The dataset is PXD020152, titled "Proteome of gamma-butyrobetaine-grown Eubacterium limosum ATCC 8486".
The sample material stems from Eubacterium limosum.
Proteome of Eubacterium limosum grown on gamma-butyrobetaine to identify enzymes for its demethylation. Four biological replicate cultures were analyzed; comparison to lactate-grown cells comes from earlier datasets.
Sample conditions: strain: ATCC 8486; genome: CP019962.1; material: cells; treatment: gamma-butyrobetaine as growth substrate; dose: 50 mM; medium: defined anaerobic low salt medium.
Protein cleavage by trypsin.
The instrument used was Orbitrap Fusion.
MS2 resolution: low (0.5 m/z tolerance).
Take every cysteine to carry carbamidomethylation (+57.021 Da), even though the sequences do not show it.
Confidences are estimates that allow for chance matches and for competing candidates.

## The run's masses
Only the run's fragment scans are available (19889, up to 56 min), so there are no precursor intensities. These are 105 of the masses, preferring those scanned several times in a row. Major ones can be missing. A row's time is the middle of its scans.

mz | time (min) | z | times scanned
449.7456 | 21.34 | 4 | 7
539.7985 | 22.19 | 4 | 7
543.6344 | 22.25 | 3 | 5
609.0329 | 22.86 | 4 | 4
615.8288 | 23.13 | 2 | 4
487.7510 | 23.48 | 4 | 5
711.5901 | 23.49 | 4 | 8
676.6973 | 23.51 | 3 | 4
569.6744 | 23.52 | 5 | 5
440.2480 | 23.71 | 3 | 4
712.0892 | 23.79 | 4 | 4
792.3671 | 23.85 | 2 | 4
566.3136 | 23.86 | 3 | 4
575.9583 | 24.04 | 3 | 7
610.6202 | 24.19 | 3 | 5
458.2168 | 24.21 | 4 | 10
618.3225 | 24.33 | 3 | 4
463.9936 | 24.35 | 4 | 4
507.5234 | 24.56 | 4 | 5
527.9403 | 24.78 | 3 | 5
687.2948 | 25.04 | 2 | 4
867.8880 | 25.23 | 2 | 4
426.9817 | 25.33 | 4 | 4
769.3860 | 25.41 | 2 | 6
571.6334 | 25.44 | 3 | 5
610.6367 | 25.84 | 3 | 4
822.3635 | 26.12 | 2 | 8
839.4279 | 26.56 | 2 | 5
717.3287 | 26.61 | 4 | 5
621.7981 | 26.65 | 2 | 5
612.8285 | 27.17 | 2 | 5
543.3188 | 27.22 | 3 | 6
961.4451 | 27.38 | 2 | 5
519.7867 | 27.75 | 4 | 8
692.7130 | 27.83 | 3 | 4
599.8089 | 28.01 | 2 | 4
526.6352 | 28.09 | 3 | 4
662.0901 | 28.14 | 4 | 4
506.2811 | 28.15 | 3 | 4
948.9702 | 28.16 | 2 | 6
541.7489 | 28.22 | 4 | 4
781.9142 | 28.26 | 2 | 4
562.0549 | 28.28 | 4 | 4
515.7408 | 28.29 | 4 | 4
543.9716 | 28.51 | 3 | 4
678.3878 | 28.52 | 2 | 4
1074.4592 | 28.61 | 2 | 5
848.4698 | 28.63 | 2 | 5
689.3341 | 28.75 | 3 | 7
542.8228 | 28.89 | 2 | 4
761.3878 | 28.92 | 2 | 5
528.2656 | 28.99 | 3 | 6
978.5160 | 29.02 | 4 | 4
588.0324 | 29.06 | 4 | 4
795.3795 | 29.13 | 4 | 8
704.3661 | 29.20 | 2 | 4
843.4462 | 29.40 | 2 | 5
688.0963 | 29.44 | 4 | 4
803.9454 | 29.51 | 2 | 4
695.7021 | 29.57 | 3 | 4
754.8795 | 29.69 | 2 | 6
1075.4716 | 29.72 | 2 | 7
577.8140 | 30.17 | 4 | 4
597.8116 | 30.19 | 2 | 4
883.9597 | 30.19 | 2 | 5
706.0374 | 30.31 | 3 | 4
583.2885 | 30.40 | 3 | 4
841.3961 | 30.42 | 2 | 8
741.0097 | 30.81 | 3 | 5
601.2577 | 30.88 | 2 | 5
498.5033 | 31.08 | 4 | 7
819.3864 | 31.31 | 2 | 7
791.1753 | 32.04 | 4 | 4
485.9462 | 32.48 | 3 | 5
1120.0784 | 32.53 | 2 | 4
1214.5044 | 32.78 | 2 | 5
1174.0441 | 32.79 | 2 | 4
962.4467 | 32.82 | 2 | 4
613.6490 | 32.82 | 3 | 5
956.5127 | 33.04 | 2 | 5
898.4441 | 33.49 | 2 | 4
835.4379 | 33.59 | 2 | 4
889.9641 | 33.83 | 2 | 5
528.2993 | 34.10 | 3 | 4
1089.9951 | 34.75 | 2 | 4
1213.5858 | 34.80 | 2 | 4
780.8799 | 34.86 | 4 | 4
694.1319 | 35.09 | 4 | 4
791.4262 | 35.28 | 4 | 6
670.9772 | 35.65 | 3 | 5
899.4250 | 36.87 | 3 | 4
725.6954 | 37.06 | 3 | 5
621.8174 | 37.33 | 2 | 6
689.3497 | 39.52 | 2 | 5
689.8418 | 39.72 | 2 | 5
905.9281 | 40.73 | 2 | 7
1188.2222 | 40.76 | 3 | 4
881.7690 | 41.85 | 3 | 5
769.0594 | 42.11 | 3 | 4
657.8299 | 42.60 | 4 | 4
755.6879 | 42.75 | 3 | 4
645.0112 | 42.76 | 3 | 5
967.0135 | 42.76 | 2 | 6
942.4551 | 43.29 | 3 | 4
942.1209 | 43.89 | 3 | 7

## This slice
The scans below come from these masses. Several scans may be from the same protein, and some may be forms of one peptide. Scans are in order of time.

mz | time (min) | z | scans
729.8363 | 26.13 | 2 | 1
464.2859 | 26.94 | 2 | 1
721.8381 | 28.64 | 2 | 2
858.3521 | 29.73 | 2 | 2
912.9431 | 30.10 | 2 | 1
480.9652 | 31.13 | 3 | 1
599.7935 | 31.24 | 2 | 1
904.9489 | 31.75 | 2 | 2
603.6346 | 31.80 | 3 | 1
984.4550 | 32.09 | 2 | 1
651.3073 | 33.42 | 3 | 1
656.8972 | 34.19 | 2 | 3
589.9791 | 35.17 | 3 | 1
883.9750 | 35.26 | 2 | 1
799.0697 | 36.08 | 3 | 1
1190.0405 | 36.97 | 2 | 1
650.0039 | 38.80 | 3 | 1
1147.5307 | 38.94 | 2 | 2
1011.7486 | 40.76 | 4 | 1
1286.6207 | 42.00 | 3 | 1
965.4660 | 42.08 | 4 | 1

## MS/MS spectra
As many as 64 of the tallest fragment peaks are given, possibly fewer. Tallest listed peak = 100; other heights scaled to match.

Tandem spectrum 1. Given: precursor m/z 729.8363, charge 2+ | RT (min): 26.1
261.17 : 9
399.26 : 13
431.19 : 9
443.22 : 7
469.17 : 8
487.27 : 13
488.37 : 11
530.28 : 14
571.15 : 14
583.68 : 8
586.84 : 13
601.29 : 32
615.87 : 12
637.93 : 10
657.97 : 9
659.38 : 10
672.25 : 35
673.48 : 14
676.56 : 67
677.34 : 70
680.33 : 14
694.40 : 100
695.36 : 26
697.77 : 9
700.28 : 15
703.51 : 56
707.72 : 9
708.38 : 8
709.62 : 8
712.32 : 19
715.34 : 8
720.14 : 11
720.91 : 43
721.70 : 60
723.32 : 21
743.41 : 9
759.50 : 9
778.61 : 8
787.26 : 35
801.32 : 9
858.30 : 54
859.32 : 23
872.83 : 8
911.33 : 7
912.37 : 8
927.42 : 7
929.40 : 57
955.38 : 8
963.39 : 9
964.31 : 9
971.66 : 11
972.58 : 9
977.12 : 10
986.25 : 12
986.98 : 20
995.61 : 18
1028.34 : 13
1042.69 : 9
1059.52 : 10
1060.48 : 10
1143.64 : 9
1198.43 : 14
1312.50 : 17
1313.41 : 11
Ions assigned: y2 = 261.17, y4 = 571.15, y5 = 700.28, y6 = 787.26, y7 = 858.30, y8 = 929.40, y9 = 1028.34, y11²⁺ = 637.93, b4 = 431.19, b5 = 530.28, b6 = 601.29, b7 = 672.25, b11 = 1198.43, b12 = 1312.50, y8-H2O = 911.33, prec-H2O²⁺ = 720.91, prec-NH3²⁺ = 721.70, y7 13C = 859.32, b12 13C = 1313.41
Top candidate: LAMDVAASEM(+15.99)YNK
P(correct): 0.99
Runners-up: none
From: Enolase (eno, A0ABT5UN85)

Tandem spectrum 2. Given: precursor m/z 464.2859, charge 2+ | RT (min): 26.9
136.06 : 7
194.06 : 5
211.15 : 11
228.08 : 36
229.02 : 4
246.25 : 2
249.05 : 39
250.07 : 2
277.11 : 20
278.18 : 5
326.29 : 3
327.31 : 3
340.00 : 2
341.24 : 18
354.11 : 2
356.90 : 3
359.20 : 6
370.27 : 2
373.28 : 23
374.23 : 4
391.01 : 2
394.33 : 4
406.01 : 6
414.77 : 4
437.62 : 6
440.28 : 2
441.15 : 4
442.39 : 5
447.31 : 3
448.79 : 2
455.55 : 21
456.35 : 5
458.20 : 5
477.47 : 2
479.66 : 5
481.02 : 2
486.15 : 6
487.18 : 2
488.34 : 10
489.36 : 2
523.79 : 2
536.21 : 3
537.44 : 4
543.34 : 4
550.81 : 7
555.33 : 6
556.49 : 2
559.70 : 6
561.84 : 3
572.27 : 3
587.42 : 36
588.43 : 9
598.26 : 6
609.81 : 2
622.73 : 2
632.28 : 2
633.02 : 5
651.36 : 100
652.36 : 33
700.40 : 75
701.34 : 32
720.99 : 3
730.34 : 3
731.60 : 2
Ions assigned: y3 = 373.28, y5 = 587.42, y6 = 700.40, b2 = 228.08, b3 = 341.24, b4 = 442.39, b5 = 555.33, b2-NH3 = 211.15, prec-H2O²⁺ = 455.55, y3 13C = 374.23, b5 13C = 556.49, y5 13C = 588.43, y6 13C = 701.34
Top candidate: VQLTLPTR
P(correct): 0.99
Runners-up: none
From: Aspartate carbamoyltransferase regulatory subunit (B2M23_05790, A0AAC9W2N8)

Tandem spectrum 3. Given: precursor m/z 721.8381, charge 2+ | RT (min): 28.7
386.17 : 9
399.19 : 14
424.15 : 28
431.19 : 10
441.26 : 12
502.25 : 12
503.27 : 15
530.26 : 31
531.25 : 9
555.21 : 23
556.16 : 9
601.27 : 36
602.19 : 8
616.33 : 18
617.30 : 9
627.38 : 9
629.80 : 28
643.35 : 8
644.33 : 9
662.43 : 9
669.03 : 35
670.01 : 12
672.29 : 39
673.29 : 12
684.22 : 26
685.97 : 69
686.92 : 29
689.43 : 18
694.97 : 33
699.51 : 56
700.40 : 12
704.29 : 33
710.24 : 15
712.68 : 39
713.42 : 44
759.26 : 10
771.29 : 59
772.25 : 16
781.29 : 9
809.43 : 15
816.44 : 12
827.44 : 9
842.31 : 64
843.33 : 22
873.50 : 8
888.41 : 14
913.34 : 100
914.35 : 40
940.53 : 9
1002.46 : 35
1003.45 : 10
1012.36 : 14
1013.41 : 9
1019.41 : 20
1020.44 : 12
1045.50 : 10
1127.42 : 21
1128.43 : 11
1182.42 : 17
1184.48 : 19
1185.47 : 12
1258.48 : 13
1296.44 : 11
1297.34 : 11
Relative to scan 1, the neutral mass is about 16.00 Da lighter. The peaks in common include scan 1's b4, b5, b6 and b7. Shifted by that mass: that scan's b11 to 1182.42, b12 to 1296.44, y4 to 555.21, y5 to 684.22, y6 to 771.29.
Ions assigned: y3 = 424.15, y4 = 555.21, y5 = 684.22, y6 = 771.29, y6²⁺ = 386.17, y7 = 842.31, y8 = 913.34, y9 = 1012.36, y10 = 1127.42, y11 = 1258.48, y11²⁺ = 629.80, b4 = 431.19, b5 = 530.26, b6 = 601.27, b7 = 672.29, b8 = 759.26, b9 = 888.41, b10 = 1019.41, b11 = 1182.42, b12 = 1296.44, a5 = 502.25, a7 = 644.33, prec-H2O²⁺ = 712.68, b5 13C = 531.25, y4 13C = 556.16, b6 13C = 602.19, b7 13C = 673.29, y6 13C = 772.25, y7 13C = 843.33, y8 13C = 914.35, y9 13C = 1013.41, b10 13C = 1020.44, y10 13C = 1128.43, b12 13C = 1297.34
Top candidate: LAMDVAASEMYNK
P(correct): 0.99
Runners-up: none
From: Enolase (eno, A0ABT5UN85)

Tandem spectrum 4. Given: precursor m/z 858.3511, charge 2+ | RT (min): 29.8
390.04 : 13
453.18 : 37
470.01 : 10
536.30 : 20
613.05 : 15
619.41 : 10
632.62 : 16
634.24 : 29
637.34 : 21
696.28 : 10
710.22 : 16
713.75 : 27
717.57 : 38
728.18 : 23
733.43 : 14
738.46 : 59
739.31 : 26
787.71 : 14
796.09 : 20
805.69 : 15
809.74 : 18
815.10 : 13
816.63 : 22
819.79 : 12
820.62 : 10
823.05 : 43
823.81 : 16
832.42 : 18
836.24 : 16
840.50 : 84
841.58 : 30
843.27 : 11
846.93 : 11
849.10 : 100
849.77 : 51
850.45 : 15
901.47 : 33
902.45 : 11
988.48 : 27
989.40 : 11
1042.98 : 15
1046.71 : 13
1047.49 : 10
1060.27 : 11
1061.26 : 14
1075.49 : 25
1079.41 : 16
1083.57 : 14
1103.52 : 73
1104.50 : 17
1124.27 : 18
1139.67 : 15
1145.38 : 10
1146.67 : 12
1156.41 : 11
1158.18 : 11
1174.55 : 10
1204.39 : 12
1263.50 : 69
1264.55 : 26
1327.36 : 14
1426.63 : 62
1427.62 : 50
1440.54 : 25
Ions assigned: y4 = 536.30, y5 = 637.34, y6 = 738.46, y7 = 901.47, y8 = 988.48, y9 = 1103.52, y10 = 1263.50, y11 = 1426.63, b3 = 453.18, b4 = 613.05, b5 = 728.18, b6 = 815.10, b8 = 1079.41, b10 = 1327.36, b11 = 1440.54, b5-H2O = 710.22, b8-H2O = 1061.26, prec-H2O²⁺ = 849.10, y6 13C = 739.31, y7 13C = 902.45, y8 13C = 989.40, y9 13C = 1104.50, y10 13C = 1264.55, y11 13C = 1427.62
Top candidate: CEYCDSYTTFIEK
P(correct): 0.99
Runners-up: none
From: Aspartate carbamoyltransferase regulatory subunit (B2M23_05790, A0AAC9W2N8)

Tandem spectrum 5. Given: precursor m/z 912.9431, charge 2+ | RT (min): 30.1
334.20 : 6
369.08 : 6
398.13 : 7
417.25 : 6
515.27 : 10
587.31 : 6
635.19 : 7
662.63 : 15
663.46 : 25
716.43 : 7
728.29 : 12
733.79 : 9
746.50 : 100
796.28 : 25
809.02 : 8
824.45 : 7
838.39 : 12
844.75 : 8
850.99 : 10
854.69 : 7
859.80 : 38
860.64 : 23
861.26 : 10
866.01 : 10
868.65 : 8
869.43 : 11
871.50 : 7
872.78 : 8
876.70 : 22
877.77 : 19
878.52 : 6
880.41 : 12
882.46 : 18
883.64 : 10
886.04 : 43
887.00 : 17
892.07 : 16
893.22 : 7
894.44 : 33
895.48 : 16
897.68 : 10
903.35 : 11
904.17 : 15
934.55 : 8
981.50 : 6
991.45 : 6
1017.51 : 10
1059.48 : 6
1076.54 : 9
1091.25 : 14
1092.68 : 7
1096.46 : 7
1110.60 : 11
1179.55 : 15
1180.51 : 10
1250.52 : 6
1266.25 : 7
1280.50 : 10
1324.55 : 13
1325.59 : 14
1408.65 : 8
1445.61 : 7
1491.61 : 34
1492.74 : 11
Ions assigned: y3 = 417.25, y5 = 587.31, y6 = 716.43, y8 = 934.55, y9 = 991.45, y10 = 1092.68, y11 = 1179.55, y12 = 1250.52, y15 = 1491.61, y15²⁺ = 746.50, y16²⁺ = 796.28, y17²⁺ = 869.43, b3 = 334.20, b15 = 1408.65, prec-H2O²⁺ = 904.17, y11 13C = 1180.51, y15 13C = 1492.74
Top candidate: SM(+15.99)VPSGASTGAFEAVELR
P(correct): 0.99
Runners-up: none
From: Enolase (eno, A0ABT5UN85)

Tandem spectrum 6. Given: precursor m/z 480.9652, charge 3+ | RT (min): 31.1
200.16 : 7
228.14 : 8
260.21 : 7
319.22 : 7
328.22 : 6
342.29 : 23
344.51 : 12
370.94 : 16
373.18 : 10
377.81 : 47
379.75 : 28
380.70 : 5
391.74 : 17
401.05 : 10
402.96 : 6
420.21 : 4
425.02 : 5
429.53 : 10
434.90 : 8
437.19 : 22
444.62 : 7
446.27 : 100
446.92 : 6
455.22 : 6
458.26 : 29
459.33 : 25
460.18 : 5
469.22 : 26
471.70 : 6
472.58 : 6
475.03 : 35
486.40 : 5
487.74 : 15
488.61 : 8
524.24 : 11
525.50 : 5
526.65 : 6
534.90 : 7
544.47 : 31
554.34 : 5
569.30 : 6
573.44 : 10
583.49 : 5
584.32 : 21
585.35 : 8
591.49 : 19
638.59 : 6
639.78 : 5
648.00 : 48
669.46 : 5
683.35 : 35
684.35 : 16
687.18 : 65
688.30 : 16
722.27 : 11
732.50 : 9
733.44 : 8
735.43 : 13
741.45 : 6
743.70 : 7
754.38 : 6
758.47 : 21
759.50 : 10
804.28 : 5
Ions assigned: y2 = 260.21, y3 = 373.18, y4 = 486.40, y5 = 573.44, y6 = 687.18, y7 = 758.47, y7²⁺ = 379.75, y8²⁺ = 429.53, y9²⁺ = 458.26, b6 = 584.32, b7 = 683.35, b7²⁺ = 342.29, b8 = 754.38, b8²⁺ = 377.81, b9²⁺ = 434.90, b11²⁺ = 534.90, b12²⁺ = 591.49, b13²⁺ = 648.00, y6-H2O = 669.46, y4-NH3 or b10-H2O²⁺ = 469.22, prec-H2O³⁺ = 475.03, b6 13C = 585.35, b7 13C = 684.35, y6 13C = 688.30, y7 13C = 759.50
Top candidate: KGIDLGVANSILIK
P(correct): 0.99
Runners-up: none
From: Enolase (eno, A0ABT5UN85)

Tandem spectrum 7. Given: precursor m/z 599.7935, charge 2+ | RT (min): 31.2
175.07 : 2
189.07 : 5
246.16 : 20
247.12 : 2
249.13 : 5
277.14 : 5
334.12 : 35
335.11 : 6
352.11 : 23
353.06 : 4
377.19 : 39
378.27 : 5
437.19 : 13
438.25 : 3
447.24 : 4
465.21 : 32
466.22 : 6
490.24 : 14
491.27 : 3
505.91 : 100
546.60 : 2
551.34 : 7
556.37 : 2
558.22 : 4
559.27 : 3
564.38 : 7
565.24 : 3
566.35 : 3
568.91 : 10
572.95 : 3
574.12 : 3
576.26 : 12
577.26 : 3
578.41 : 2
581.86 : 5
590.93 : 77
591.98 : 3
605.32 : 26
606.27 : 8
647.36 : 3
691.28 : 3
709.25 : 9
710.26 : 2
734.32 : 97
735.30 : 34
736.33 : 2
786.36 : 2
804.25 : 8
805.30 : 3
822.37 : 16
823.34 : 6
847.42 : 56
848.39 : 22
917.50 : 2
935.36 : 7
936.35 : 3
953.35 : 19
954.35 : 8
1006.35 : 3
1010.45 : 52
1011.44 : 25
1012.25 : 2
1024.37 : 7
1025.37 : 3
Ions assigned: y1 = 175.07, y2 = 246.16, y3 = 377.19, y4 = 490.24, y5 = 605.32, y6 = 734.32, y7 = 847.42, y8 = 1010.45, y8²⁺ = 505.91, y9²⁺ = 556.37, b2 = 189.07, b3 = 352.11, b4 = 465.21, b6 = 709.25, b7 = 822.37, b8 = 953.35, b9 = 1024.37, b3-H2O = 334.12, b4-H2O = 447.24, b5-H2O = 576.26, b6-H2O = 691.28, b8-H2O = 935.36, b9-H2O = 1006.35, a4 = 437.19, prec-H2O²⁺ = 590.93, b3 13C = 353.06, y3 13C = 378.27, b4 13C = 466.22, y4 13C = 491.27, b5-H2O 13C = 577.26, y5 13C = 606.27, b6 13C = 710.26, y6 13C = 735.30, b7 13C = 823.34, y7 13C = 848.39, b8-H2O 13C = 936.35, b8 13C = 954.35, y8 13C = 1011.44, b9 13C = 1025.37
Top candidate: STYIEDIMAR
P(correct): 0.99
Runners-up: none
From: Enolase (eno, A0ABT5UN85)

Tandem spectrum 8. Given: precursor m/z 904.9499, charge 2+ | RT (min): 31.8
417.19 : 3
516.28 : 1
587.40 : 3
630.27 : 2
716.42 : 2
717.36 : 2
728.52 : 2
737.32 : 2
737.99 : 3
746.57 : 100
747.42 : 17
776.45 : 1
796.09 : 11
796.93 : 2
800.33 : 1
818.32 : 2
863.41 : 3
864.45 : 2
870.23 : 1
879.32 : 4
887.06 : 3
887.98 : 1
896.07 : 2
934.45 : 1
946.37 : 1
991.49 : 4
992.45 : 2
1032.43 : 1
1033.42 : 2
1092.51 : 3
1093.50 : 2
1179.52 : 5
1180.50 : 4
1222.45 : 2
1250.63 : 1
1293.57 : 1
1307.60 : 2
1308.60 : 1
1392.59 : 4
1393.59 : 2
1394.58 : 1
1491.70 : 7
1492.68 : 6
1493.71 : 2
Compared with scan 5, the neutral mass is about 15.99 Da lighter. The peaks in common include that scan's y6, y8, y9, y10, y11, y15, y15²⁺ and y16²⁺. Moved by the same mass: that scan's b15 to 1392.59.
Ions assigned: y3 = 417.19, y4 = 516.28, y5 = 587.40, y6 = 716.42, y7 = 863.41, y8 = 934.45, y9 = 991.49, y10 = 1092.51, y11 = 1179.52, y15 = 1491.70, y15²⁺ = 746.57, y16²⁺ = 796.09, b7 = 630.27, b9 = 818.32, b11 = 946.37, b12 = 1093.50, b14 = 1293.57, b15 = 1392.59, y15-H2O²⁺ = 737.32, b9-H2O = 800.33, y7 13C = 864.45, y9 13C = 992.45, y11 13C = 1180.50, b15 13C = 1393.59, y15 13C = 1492.68
Top candidate: SMVPSGASTGAFEAVELR
P(correct): 0.99
Runners-up: none
From: Enolase (eno, A0ABT5UN85)

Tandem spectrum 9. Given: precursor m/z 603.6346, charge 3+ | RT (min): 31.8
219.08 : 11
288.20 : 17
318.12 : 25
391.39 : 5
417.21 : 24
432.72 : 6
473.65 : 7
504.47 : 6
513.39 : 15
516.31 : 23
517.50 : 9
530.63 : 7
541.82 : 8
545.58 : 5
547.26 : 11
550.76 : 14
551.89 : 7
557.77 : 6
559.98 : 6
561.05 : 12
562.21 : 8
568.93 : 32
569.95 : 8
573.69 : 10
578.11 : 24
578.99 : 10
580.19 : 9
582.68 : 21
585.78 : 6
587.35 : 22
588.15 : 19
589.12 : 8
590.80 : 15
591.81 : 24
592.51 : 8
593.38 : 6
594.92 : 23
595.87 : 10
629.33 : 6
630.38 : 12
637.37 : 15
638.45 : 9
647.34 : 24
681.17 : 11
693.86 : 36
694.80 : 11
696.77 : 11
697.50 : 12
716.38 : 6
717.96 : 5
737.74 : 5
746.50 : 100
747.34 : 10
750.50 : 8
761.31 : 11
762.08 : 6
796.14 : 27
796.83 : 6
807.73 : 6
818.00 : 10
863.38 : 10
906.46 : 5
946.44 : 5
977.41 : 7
Same neutral mass as scan 8, in a different charge state and at about the same time. Shared peaks include that scan's b11, y3, y4, y5, y6, y7, y15²⁺ and y16²⁺.
Ions assigned: y2 = 288.20, y3 = 417.21, y4 = 516.31, y5 = 587.35, y6 = 716.38, y7 = 863.38, y11²⁺ = 590.80, y15²⁺ = 746.50, y16²⁺ = 796.14, b2 = 219.08, b3 = 318.12, b7 = 630.38, b11 = 946.44, b11²⁺ = 473.65, b14²⁺ = 647.34, b15²⁺ = 696.77, b16²⁺ = 761.31, b17²⁺ = 818.00, b12²⁺ or y10²⁺ = 547.26, y4 13C = 517.50
Top candidate: SMVPSGASTGAFEAVELR
P(correct): 0.99
Runners-up: none
From: Enolase (eno, A0ABT5UN85)

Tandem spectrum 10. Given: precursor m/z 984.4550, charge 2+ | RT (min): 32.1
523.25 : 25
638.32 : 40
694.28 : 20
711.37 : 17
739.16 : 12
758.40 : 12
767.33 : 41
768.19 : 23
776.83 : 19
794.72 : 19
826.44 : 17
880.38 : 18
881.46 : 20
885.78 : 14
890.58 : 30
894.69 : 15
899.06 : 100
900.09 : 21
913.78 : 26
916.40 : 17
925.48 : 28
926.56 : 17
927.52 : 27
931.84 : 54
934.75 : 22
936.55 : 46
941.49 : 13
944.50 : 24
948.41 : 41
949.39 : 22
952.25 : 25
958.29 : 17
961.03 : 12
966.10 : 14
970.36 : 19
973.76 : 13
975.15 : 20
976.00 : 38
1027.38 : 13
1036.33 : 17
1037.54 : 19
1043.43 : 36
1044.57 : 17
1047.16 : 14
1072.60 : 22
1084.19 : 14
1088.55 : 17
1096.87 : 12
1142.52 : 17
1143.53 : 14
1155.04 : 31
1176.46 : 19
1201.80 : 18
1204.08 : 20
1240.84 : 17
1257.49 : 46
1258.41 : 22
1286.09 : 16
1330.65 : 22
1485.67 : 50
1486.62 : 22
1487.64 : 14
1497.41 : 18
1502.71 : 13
Ions assigned: y5 = 523.25, y6 = 638.32, y7 = 767.33, y8 = 880.38, y9 = 1043.43, y10 = 1142.52, y11 = 1257.49, y13 = 1485.67, y16²⁺ = 899.06, b7 = 711.37, b8 = 826.44, b9 = 925.48, b10 = 1088.55, b12 = 1330.65, b14 = 1502.71, b7-NH3 = 694.28, y7 13C = 768.19, b9 13C = 926.56, y9 13C = 1044.57, y10 13C = 1143.53, y11 13C = 1258.41, y13 13C = 1486.62
Top candidate: GNPTIEVDVYLEDGSM(+15.99)GR
P(correct): 0.99
Runners-up: none
From: Enolase (eno, A0ABT5UN85)

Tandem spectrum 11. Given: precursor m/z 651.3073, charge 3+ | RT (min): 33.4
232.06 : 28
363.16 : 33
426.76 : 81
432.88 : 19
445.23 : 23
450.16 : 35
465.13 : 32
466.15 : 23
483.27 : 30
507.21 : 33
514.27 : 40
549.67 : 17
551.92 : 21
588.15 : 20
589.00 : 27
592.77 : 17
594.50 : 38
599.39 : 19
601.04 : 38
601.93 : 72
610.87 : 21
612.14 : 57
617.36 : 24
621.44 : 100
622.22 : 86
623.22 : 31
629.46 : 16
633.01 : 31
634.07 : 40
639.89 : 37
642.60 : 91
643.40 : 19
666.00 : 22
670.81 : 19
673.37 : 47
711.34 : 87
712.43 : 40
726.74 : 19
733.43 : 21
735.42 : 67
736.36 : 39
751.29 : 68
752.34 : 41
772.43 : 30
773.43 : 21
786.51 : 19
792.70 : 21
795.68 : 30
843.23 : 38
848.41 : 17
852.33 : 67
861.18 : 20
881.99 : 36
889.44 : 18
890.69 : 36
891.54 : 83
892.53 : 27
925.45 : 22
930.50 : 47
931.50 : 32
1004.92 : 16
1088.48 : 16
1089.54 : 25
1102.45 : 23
Relative to scan 10, the neutral mass is about 16.00 Da lighter. Shared peaks include that scan's b7, b9 and b10. Moved by the same mass: scan 10's y5 to 507.21, y6 to 622.22, y7 to 751.29.
Ions assigned: y2 = 232.06, y3 = 363.16, y4 = 450.16, y5 = 507.21, y6 = 622.22, y7 = 751.29, y8²⁺ = 432.88, y9²⁺ = 514.27, y11²⁺ = 621.44, y12²⁺ = 670.81, y13²⁺ = 735.42, b5 = 483.27, b7 = 711.34, b9 = 925.45, b10 = 1088.48, b12²⁺ = 666.00, b15²⁺ = 795.68, b16²⁺ = 861.18, b17²⁺ = 889.44, b15-H2O²⁺ = 786.51, y6 13C = 623.22, b7 13C = 712.43, y7 13C = 752.34
Top candidate: GNPTIEVDVYLEDGSMGR
P(correct): 0.99
Runners-up: none
From: Enolase (eno, A0ABT5UN85)

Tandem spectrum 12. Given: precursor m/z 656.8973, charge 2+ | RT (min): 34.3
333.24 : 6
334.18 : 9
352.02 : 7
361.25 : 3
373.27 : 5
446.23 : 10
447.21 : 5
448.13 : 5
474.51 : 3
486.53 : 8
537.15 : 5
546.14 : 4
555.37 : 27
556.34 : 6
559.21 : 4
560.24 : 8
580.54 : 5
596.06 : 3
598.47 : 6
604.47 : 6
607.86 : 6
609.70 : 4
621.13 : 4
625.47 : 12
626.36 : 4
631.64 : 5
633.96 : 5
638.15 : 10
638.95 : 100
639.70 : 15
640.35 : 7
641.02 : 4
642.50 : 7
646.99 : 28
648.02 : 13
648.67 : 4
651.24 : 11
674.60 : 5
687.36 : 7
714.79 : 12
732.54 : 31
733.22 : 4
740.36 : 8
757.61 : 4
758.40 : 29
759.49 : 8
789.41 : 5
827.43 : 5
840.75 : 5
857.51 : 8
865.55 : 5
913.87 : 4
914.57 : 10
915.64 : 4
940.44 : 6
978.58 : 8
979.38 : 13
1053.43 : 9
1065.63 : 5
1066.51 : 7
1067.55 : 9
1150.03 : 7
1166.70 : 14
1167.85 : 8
Against scan 6, the neutral mass is about 128.09 Da lighter. Shared peaks include scan 6's y3, y6 and y7. Moved by the same mass: scan 6's b8 to 626.36 (b7 here).
Ions assigned: y3 = 373.27, y6 = 687.36, y7 = 758.40, y8 = 857.51, y9 = 914.57, b7 = 626.36, b8 = 740.36, b9 = 827.43, b10 = 940.44, b11 = 1053.43, b12 = 1166.70, b6 or y5-H2O = 555.37, y7 13C = 759.49, y9 13C = 915.64, b12 13C = 1167.85
Top candidate: GIDLGVANSILIK
P(correct): 0.99
Runners-up: none
From: Enolase (eno, A0ABT5UN85)

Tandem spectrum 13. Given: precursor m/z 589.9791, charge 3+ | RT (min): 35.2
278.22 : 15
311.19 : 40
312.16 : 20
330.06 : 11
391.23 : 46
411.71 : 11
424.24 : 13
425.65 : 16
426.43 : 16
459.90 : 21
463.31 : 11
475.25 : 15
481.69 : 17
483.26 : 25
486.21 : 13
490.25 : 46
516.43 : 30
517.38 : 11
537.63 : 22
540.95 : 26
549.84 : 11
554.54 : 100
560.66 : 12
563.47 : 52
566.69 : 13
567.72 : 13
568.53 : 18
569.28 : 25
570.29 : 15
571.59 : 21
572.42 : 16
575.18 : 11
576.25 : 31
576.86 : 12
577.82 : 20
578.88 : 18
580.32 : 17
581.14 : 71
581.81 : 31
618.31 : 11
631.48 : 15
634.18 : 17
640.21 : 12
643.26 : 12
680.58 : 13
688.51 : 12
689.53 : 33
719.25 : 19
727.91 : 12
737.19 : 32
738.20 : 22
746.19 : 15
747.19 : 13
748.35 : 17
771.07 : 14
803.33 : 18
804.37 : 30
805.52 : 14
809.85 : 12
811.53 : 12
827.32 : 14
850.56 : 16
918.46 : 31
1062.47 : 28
Ions assigned: y2 = 278.22, y3 = 391.23, y4 = 490.25, y6 = 688.51, y7 = 803.33, y8 = 918.46, y8²⁺ = 459.90, y9²⁺ = 516.43, b7²⁺ = 425.65, b8²⁺ = 483.26, b12²⁺ = 689.53, b4-H2O = 475.25, b6-H2O = 719.25, b9-H2O = 1062.47, y10²⁺ or b10-H2O²⁺ = 581.14
Top candidate: ELHLN(+0.98)EIDDVVVLMK
P(correct): 0.95
Runners-up: none
From: Aspartate carbamoyltransferase regulatory subunit (B2M23_05790, A0AAC9W2N8)

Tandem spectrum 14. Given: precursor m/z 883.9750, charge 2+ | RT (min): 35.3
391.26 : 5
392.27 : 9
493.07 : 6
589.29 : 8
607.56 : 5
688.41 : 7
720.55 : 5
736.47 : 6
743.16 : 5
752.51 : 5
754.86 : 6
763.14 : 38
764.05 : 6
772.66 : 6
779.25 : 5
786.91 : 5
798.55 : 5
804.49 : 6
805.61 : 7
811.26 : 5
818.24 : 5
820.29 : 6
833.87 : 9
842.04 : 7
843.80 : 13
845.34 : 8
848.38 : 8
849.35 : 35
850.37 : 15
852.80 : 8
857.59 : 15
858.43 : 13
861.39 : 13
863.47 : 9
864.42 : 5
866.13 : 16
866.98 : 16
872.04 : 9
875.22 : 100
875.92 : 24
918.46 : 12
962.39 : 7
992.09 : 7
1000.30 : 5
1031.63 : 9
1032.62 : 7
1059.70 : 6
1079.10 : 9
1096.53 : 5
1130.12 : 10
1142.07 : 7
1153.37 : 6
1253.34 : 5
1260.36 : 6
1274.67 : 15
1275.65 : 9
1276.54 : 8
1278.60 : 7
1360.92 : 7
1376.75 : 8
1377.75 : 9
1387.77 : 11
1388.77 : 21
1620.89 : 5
Against scan 13, the neutral mass is about 0.98 Da lighter. The peaks in common include that scan's y3, y6 and y8.
Ions assigned: y3 = 391.26, y6 = 688.41, y8 = 918.46, y9 = 1031.63, y11 = 1274.67, y12 = 1387.77, y13²⁺ = 763.14, b7 = 849.35, b12 = 1376.75, prec-H2O²⁺ = 875.22, prec-NH3²⁺ = 875.92, b7 13C = 850.37, y9 13C = 1032.62, y11 13C = 1275.65
Top candidate: ELHLNEIDDVVVLMK
P(correct): 0.99
Runners-up: none
From: Aspartate carbamoyltransferase regulatory subunit (B2M23_05790, A0AAC9W2N8)

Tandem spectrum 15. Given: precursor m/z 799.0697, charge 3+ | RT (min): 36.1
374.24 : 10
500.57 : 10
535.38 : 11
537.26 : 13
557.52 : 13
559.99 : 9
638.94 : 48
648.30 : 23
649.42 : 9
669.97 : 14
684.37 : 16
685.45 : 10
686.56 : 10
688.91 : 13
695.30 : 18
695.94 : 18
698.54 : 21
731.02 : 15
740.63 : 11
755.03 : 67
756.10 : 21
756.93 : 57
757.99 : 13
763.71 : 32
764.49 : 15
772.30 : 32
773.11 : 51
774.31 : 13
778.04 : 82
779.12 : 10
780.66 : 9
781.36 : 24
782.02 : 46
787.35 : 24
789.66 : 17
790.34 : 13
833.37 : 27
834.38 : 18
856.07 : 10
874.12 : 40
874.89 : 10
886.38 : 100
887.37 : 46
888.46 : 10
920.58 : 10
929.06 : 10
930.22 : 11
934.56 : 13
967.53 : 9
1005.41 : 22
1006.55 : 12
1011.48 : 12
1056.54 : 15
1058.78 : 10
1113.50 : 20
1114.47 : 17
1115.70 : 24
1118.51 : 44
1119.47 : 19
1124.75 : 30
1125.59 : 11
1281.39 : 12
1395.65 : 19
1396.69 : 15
Ions assigned: y3 = 374.24, y4 = 537.26, y5 = 684.37, y7 = 886.38, y9 = 1056.54, y10 = 1113.50, y10²⁺ = 557.52, y11²⁺ = 638.94, y12²⁺ = 695.30, y13²⁺ = 731.02, y14²⁺ = 781.36, y16²⁺ = 874.12, b5 = 648.30, b7 = 833.37, b9 = 1005.41, b10 = 1118.51, b10²⁺ = 559.99, b12²⁺ = 669.97, b13 = 1395.65, b13²⁺ = 698.54, b14²⁺ = 755.03, b16²⁺ = 856.07, b20²⁺ = 1124.75, y14-H2O²⁺ = 772.30, b17-H2O²⁺ = 920.58, b20-H2O²⁺ = 1115.70, b5 13C = 649.42, b7 13C = 834.38, y7 13C = 887.37, b9 13C = 1006.55, y10 13C = 1114.47, b10 13C = 1119.47, b13 13C = 1396.69
Top candidate: IEEYLGQTAIYGGIN(+0.98)SFYNLK with an M+1 precursor
P(correct): 0.85
Runners-up: IEEYLGQTAIYGGINSFYN(+0.98)LK with an M+1 precursor, probability 0.05
From: Enolase (eno, A0ABT5UN85)

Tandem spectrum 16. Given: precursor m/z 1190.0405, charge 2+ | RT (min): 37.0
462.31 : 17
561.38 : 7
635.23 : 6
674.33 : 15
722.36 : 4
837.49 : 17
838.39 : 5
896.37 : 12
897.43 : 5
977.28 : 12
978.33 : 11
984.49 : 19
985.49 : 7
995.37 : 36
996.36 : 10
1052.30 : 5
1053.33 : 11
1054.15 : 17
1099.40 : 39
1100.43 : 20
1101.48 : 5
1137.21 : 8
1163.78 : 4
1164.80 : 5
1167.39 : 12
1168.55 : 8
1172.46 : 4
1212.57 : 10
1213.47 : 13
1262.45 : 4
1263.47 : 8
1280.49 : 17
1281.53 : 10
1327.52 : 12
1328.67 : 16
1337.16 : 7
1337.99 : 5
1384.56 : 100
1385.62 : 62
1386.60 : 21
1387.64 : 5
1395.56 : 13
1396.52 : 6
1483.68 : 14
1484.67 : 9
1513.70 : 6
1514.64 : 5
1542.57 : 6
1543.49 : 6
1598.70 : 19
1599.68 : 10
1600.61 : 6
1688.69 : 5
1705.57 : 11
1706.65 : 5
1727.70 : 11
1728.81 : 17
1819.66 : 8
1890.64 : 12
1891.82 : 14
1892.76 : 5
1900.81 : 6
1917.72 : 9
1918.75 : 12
Ions assigned: y4 = 462.31, y5 = 561.38, y6 = 674.33, y7 = 837.49, y8 = 984.49, y9 = 1099.40, y10 = 1212.57, y11 = 1327.52, y12 = 1384.56, y13 = 1483.68, y14 = 1598.70, y15 = 1727.70, y18²⁺ = 1053.33, b7 = 896.37, b8 = 995.37, b9 = 1052.30, b10 = 1167.39, b11 = 1280.49, b12 = 1395.56, b13 = 1542.57, b14 = 1705.57, b16 = 1917.72, b5-NH3 = 635.23, b8-H2O = 977.28, b11-H2O = 1262.45, b11-NH3 = 1263.47, b14-NH3 = 1688.69, b16-NH3 = 1900.81, y7 13C = 838.39, b7 13C = 897.43, y8 13C = 985.49, b8 13C = 996.36, y9 13C = 1100.43, b10 13C = 1168.55, b11 13C = 1281.53, y12 13C = 1385.62, b12 13C = 1396.52, y13 13C = 1484.67, b13 13C = 1543.49, y14 13C = 1599.68, b14 13C = 1706.65, b16 13C = 1918.75
Top candidate: CISQYEDVGDIDFYLVDAEK
P(correct): 0.99
Runners-up: none
From: Aspartate carbamoyltransferase regulatory subunit (B2M23_05790, A0AAC9W2N8)

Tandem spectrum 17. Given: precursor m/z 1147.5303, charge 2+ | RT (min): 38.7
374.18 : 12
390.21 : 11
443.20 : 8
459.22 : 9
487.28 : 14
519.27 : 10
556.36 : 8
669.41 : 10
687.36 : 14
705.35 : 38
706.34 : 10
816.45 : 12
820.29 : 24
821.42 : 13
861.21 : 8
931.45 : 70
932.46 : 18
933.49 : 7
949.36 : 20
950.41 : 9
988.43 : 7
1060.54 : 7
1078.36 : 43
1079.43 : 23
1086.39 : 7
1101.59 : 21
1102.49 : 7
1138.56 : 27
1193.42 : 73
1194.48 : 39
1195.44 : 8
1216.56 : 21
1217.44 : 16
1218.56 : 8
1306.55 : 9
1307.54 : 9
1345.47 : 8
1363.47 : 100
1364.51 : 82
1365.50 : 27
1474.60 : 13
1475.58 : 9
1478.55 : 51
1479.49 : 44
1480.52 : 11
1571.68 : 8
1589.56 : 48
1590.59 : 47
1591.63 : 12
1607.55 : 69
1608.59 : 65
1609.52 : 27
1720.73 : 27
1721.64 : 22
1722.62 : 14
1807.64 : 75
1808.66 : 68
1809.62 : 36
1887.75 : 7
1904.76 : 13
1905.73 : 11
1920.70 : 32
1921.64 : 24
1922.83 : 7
Ions assigned: y3 = 390.21, y4 = 519.27, y5 = 705.35, y6 = 820.29, y7 = 949.36, y8 = 1078.36, y9 = 1193.42, y10 = 1306.55, y11 = 1363.47, y12 = 1478.55, y13 = 1607.55, y14 = 1720.73, y14²⁺ = 861.21, y15 = 1807.64, y16 = 1920.70, b3 = 374.18, b4 = 487.28, b6 = 687.36, b7 = 816.45, b8 = 931.45, b9 = 988.43, b10 = 1101.59, b11 = 1216.56, b13 = 1474.60, b14 = 1589.56, b16 = 1904.76, y8-H2O = 1060.54, b5-H2O = 556.36, b6-H2O = 669.41, b14-H2O = 1571.68, b16-NH3 = 1887.75, a4 = 459.22, y11-H2O or b12 = 1345.47, prec-H2O²⁺ = 1138.56, y5 13C = 706.34, y6 13C = 821.42, b8 13C = 932.46, y7 13C = 950.41, y8 13C = 1079.43, b10 13C = 1102.49, y9 13C = 1194.48, b11 13C = 1217.44, y11 13C = 1364.51, b13 13C = 1475.58, y12 13C = 1479.49, b14 13C = 1590.59, y13 13C = 1608.59, y14 13C = 1721.64, y15 13C = 1808.66, b16 13C = 1905.73, y16 13C = 1921.64
Top candidate: YPIISIEDGLDEEDWEGWK
P(correct): 0.99
Runners-up: none
From: Enolase (eno, A0ABT5UN85)

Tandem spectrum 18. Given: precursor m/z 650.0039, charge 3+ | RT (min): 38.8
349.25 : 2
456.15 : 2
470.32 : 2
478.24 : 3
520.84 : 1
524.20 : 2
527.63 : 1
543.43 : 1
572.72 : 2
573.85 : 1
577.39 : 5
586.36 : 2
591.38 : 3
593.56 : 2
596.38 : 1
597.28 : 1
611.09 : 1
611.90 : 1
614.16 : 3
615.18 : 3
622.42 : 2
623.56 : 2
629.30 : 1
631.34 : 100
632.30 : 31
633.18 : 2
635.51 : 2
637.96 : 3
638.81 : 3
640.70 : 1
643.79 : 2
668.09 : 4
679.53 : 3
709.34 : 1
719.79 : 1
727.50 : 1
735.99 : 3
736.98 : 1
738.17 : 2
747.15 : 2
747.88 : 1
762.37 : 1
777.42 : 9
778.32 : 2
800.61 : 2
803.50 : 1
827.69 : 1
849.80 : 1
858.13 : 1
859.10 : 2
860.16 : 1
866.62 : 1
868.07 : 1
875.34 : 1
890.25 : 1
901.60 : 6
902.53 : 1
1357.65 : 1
Ions assigned: y4 = 478.24, y5 = 591.38, y7 = 777.42, y12²⁺ = 668.09, y14²⁺ = 747.15, b4 = 456.15, b6 = 614.16, b12²⁺ = 643.79, b13²⁺ = 679.53, b14²⁺ = 735.99, b17²⁺ = 901.60, b11-H2O²⁺ = 577.39, y7 13C = 778.32
Top candidate: VN(+0.98)QIGTLTETLDAIEMAK
P(correct): 0.50
Runners-up: VNQ(+0.98)IGTLTETLDAIEMAK, probability 0.40
From: Enolase (eno, A0ABT5UN85)

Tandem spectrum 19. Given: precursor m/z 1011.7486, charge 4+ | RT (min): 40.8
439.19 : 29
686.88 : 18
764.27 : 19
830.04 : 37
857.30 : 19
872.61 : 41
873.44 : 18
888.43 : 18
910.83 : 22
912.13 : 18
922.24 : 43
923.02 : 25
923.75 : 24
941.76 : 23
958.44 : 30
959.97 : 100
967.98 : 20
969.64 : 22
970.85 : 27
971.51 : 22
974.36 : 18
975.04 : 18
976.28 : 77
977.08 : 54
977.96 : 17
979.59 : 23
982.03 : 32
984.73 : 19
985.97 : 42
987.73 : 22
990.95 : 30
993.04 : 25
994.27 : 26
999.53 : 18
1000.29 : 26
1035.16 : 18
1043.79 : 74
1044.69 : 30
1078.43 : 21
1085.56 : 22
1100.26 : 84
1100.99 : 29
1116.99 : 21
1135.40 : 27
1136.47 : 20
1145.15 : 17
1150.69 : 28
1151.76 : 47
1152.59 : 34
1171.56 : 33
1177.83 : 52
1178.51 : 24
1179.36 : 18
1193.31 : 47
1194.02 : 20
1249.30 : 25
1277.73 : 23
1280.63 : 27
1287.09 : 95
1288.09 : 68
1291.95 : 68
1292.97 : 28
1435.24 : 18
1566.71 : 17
Ions assigned: y17²⁺ = 872.61, y18²⁺ = 922.24, y19²⁺ = 985.97, y20²⁺ = 1043.79, y21²⁺ = 1100.26, y22²⁺ = 1135.40, y23²⁺ = 1193.31, y25²⁺ = 1287.09, y28³⁺ = 975.04, y31³⁺ = 1085.56, y33³⁺ = 1177.83, y36³⁺ = 1291.95, b14²⁺ = 764.27, b15²⁺ = 830.04, b18²⁺ = 979.59, b20²⁺ = 1100.99, b21²⁺ = 1150.69, b9-H2O = 974.36
Top candidate: AVENVNYMAEHLVGMDALDQVALDEAMIAIDGTPNKGK with an M+1 precursor
P(correct): 0.90
Runners-up: none
From: Enolase (eno, A0ABT5UN85)

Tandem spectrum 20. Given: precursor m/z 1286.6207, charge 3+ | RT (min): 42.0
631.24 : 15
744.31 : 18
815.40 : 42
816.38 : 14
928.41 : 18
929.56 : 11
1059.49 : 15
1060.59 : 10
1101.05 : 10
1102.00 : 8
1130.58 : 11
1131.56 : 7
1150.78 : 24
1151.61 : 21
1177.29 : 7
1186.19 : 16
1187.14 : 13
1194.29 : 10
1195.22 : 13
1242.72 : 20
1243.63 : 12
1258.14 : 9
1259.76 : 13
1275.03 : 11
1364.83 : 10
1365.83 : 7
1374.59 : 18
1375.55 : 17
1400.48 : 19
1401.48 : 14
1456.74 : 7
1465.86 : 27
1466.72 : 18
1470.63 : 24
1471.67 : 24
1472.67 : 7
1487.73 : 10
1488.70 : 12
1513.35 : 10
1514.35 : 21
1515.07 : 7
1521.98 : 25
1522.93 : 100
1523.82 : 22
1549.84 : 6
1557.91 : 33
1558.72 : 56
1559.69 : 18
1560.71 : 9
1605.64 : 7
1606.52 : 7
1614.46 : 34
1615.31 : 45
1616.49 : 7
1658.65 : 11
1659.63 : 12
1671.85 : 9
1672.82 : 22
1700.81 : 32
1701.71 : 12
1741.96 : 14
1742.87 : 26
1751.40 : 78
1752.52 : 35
Ions assigned: y6 = 631.24, y7 = 744.31, y8 = 815.40, y9 = 928.41, y10 = 1059.49, y11 = 1130.58, y13 = 1374.59, y14 = 1487.73, y15 = 1558.72, b13 = 1470.63, b15 = 1658.65, b21²⁺ = 1150.78, b22²⁺ = 1186.19, b23²⁺ = 1242.72, b25²⁺ = 1364.83, b26²⁺ = 1400.48, b27²⁺ = 1465.86, b29²⁺ = 1557.91, b30²⁺ = 1614.46, b31²⁺ = 1671.85, b27-H2O²⁺ = 1456.74, b28-H2O²⁺ = 1513.35, b33-H2O²⁺ = 1741.96, y8 13C = 816.38, y9 13C = 929.56, y10 13C = 1060.59, y11 13C = 1131.56, y13 13C = 1375.55, b13 13C = 1471.67, y15 13C = 1559.69, b15 13C = 1659.63
Top candidate: AVENVNYMAEHLVGMDALDQVALDEAMIAIDGTPNK
P(correct): 0.99
Runners-up: none
From: Enolase (eno, A0ABT5UN85)

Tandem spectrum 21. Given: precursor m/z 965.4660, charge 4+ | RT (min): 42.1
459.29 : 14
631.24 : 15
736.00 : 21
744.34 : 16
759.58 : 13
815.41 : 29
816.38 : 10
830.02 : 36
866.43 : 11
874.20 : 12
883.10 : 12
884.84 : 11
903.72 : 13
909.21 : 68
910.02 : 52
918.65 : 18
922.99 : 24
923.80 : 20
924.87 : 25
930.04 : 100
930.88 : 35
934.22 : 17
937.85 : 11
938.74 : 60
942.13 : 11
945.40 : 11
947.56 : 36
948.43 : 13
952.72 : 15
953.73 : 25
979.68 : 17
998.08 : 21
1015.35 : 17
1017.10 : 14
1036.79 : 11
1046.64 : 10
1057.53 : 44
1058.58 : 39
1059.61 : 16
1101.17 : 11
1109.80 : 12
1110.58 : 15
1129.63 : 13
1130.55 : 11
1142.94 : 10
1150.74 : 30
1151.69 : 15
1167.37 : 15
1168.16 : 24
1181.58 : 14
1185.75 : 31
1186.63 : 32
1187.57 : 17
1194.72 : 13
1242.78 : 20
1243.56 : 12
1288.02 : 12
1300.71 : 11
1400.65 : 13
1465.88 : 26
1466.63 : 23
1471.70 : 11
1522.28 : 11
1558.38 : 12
Ions assigned: y4 = 459.29, y6 = 631.24, y7 = 744.34, y8 = 815.41, y23²⁺ = 1194.72, b13²⁺ = 736.00, b15²⁺ = 830.02, b17²⁺ = 922.99, b18²⁺ = 979.68, b21²⁺ = 1150.74, b23²⁺ = 1242.78, b27²⁺ = 1465.88, b28²⁺ = 1522.28, y23-H2O²⁺ or b22²⁺ = 1185.75, y8 13C = 816.38
Top candidate: AVENVNYMAEHLVGMDALDQVALDEAMIAIDGTPNK with an M+1 precursor
P(correct): 0.80
Runners-up: none
From: Enolase (eno, A0ABT5UN85), if the peptide is right

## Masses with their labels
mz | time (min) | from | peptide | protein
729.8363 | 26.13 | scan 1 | LAMDVAASEM(+15.99)YNK | eno
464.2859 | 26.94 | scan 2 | VQLTLPTR | Aspartate carbamoyltransferase regulatory subunit (A0AAC9W2N8)
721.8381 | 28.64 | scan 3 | LAMDVAASEMYNK | eno
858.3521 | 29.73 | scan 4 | CEYCDSYTTFIEK | Aspartate carbamoyltransferase regulatory subunit (A0AAC9W2N8)
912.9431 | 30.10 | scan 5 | SM(+15.99)VPSGASTGAFEAVELR | eno
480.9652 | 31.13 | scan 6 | KGIDLGVANSILIK | eno
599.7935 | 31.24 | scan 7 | STYIEDIMAR | eno
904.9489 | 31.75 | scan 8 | SMVPSGASTGAFEAVELR | eno
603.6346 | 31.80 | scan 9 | SMVPSGASTGAFEAVELR | eno
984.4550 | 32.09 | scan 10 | GNPTIEVDVYLEDGSM(+15.99)GR | eno
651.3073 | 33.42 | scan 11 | GNPTIEVDVYLEDGSMGR | eno
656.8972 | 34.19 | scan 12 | GIDLGVANSILIK | eno
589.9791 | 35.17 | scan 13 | ELHLN(+0.98)EIDDVVVLMK | Aspartate carbamoyltransferase regulatory subunit (A0AAC9W2N8)
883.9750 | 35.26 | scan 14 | ELHLNEIDDVVVLMK | Aspartate carbamoyltransferase regulatory subunit (A0AAC9W2N8)
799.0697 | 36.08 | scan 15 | IEEYLGQTAIYGGIN(+0.98)SFYNLK with an M+1 precursor | eno
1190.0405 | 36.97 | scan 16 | CISQYEDVGDIDFYLVDAEK | Aspartate carbamoyltransferase regulatory subunit (A0AAC9W2N8)
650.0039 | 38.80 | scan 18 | VN(+0.98)QIGTLTETLDAIEMAK (site uncertain) | eno
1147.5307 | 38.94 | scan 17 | YPIISIEDGLDEEDWEGWK | eno
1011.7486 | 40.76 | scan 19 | AVENVNYMAEHLVGMDALDQVALDEAMIAIDGTPNKGK with an M+1 precursor | eno
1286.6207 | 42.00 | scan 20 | AVENVNYMAEHLVGMDALDQVALDEAMIAIDGTPNK | eno
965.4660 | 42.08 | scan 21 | AVENVNYMAEHLVGMDALDQVALDEAMIAIDGTPNK with an M+1 precursor (uncertain) | eno, if the peptide is right

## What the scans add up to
- Scans 1, 3, 5, 6, 7, 8, 9, 10, 11, 12, 15, 17, 18, 19 and 20: 11 peptides of Enolase (eno, A0ABT5UN85). These scans cover residues 2-11, 18-53, 68-105, 239-251, 281-299, 326-357 and 409-429 of its 431 residues. Scan 21 may belong here too.
- Scans 2, 4, 13, 14 and 16: 4 peptides of Aspartate carbamoyltransferase regulatory subunit (B2M23_05790, A0AAC9W2N8). These scans cover residues 27-41, 88-95, 107-126 and 131-143 of its 143 residues.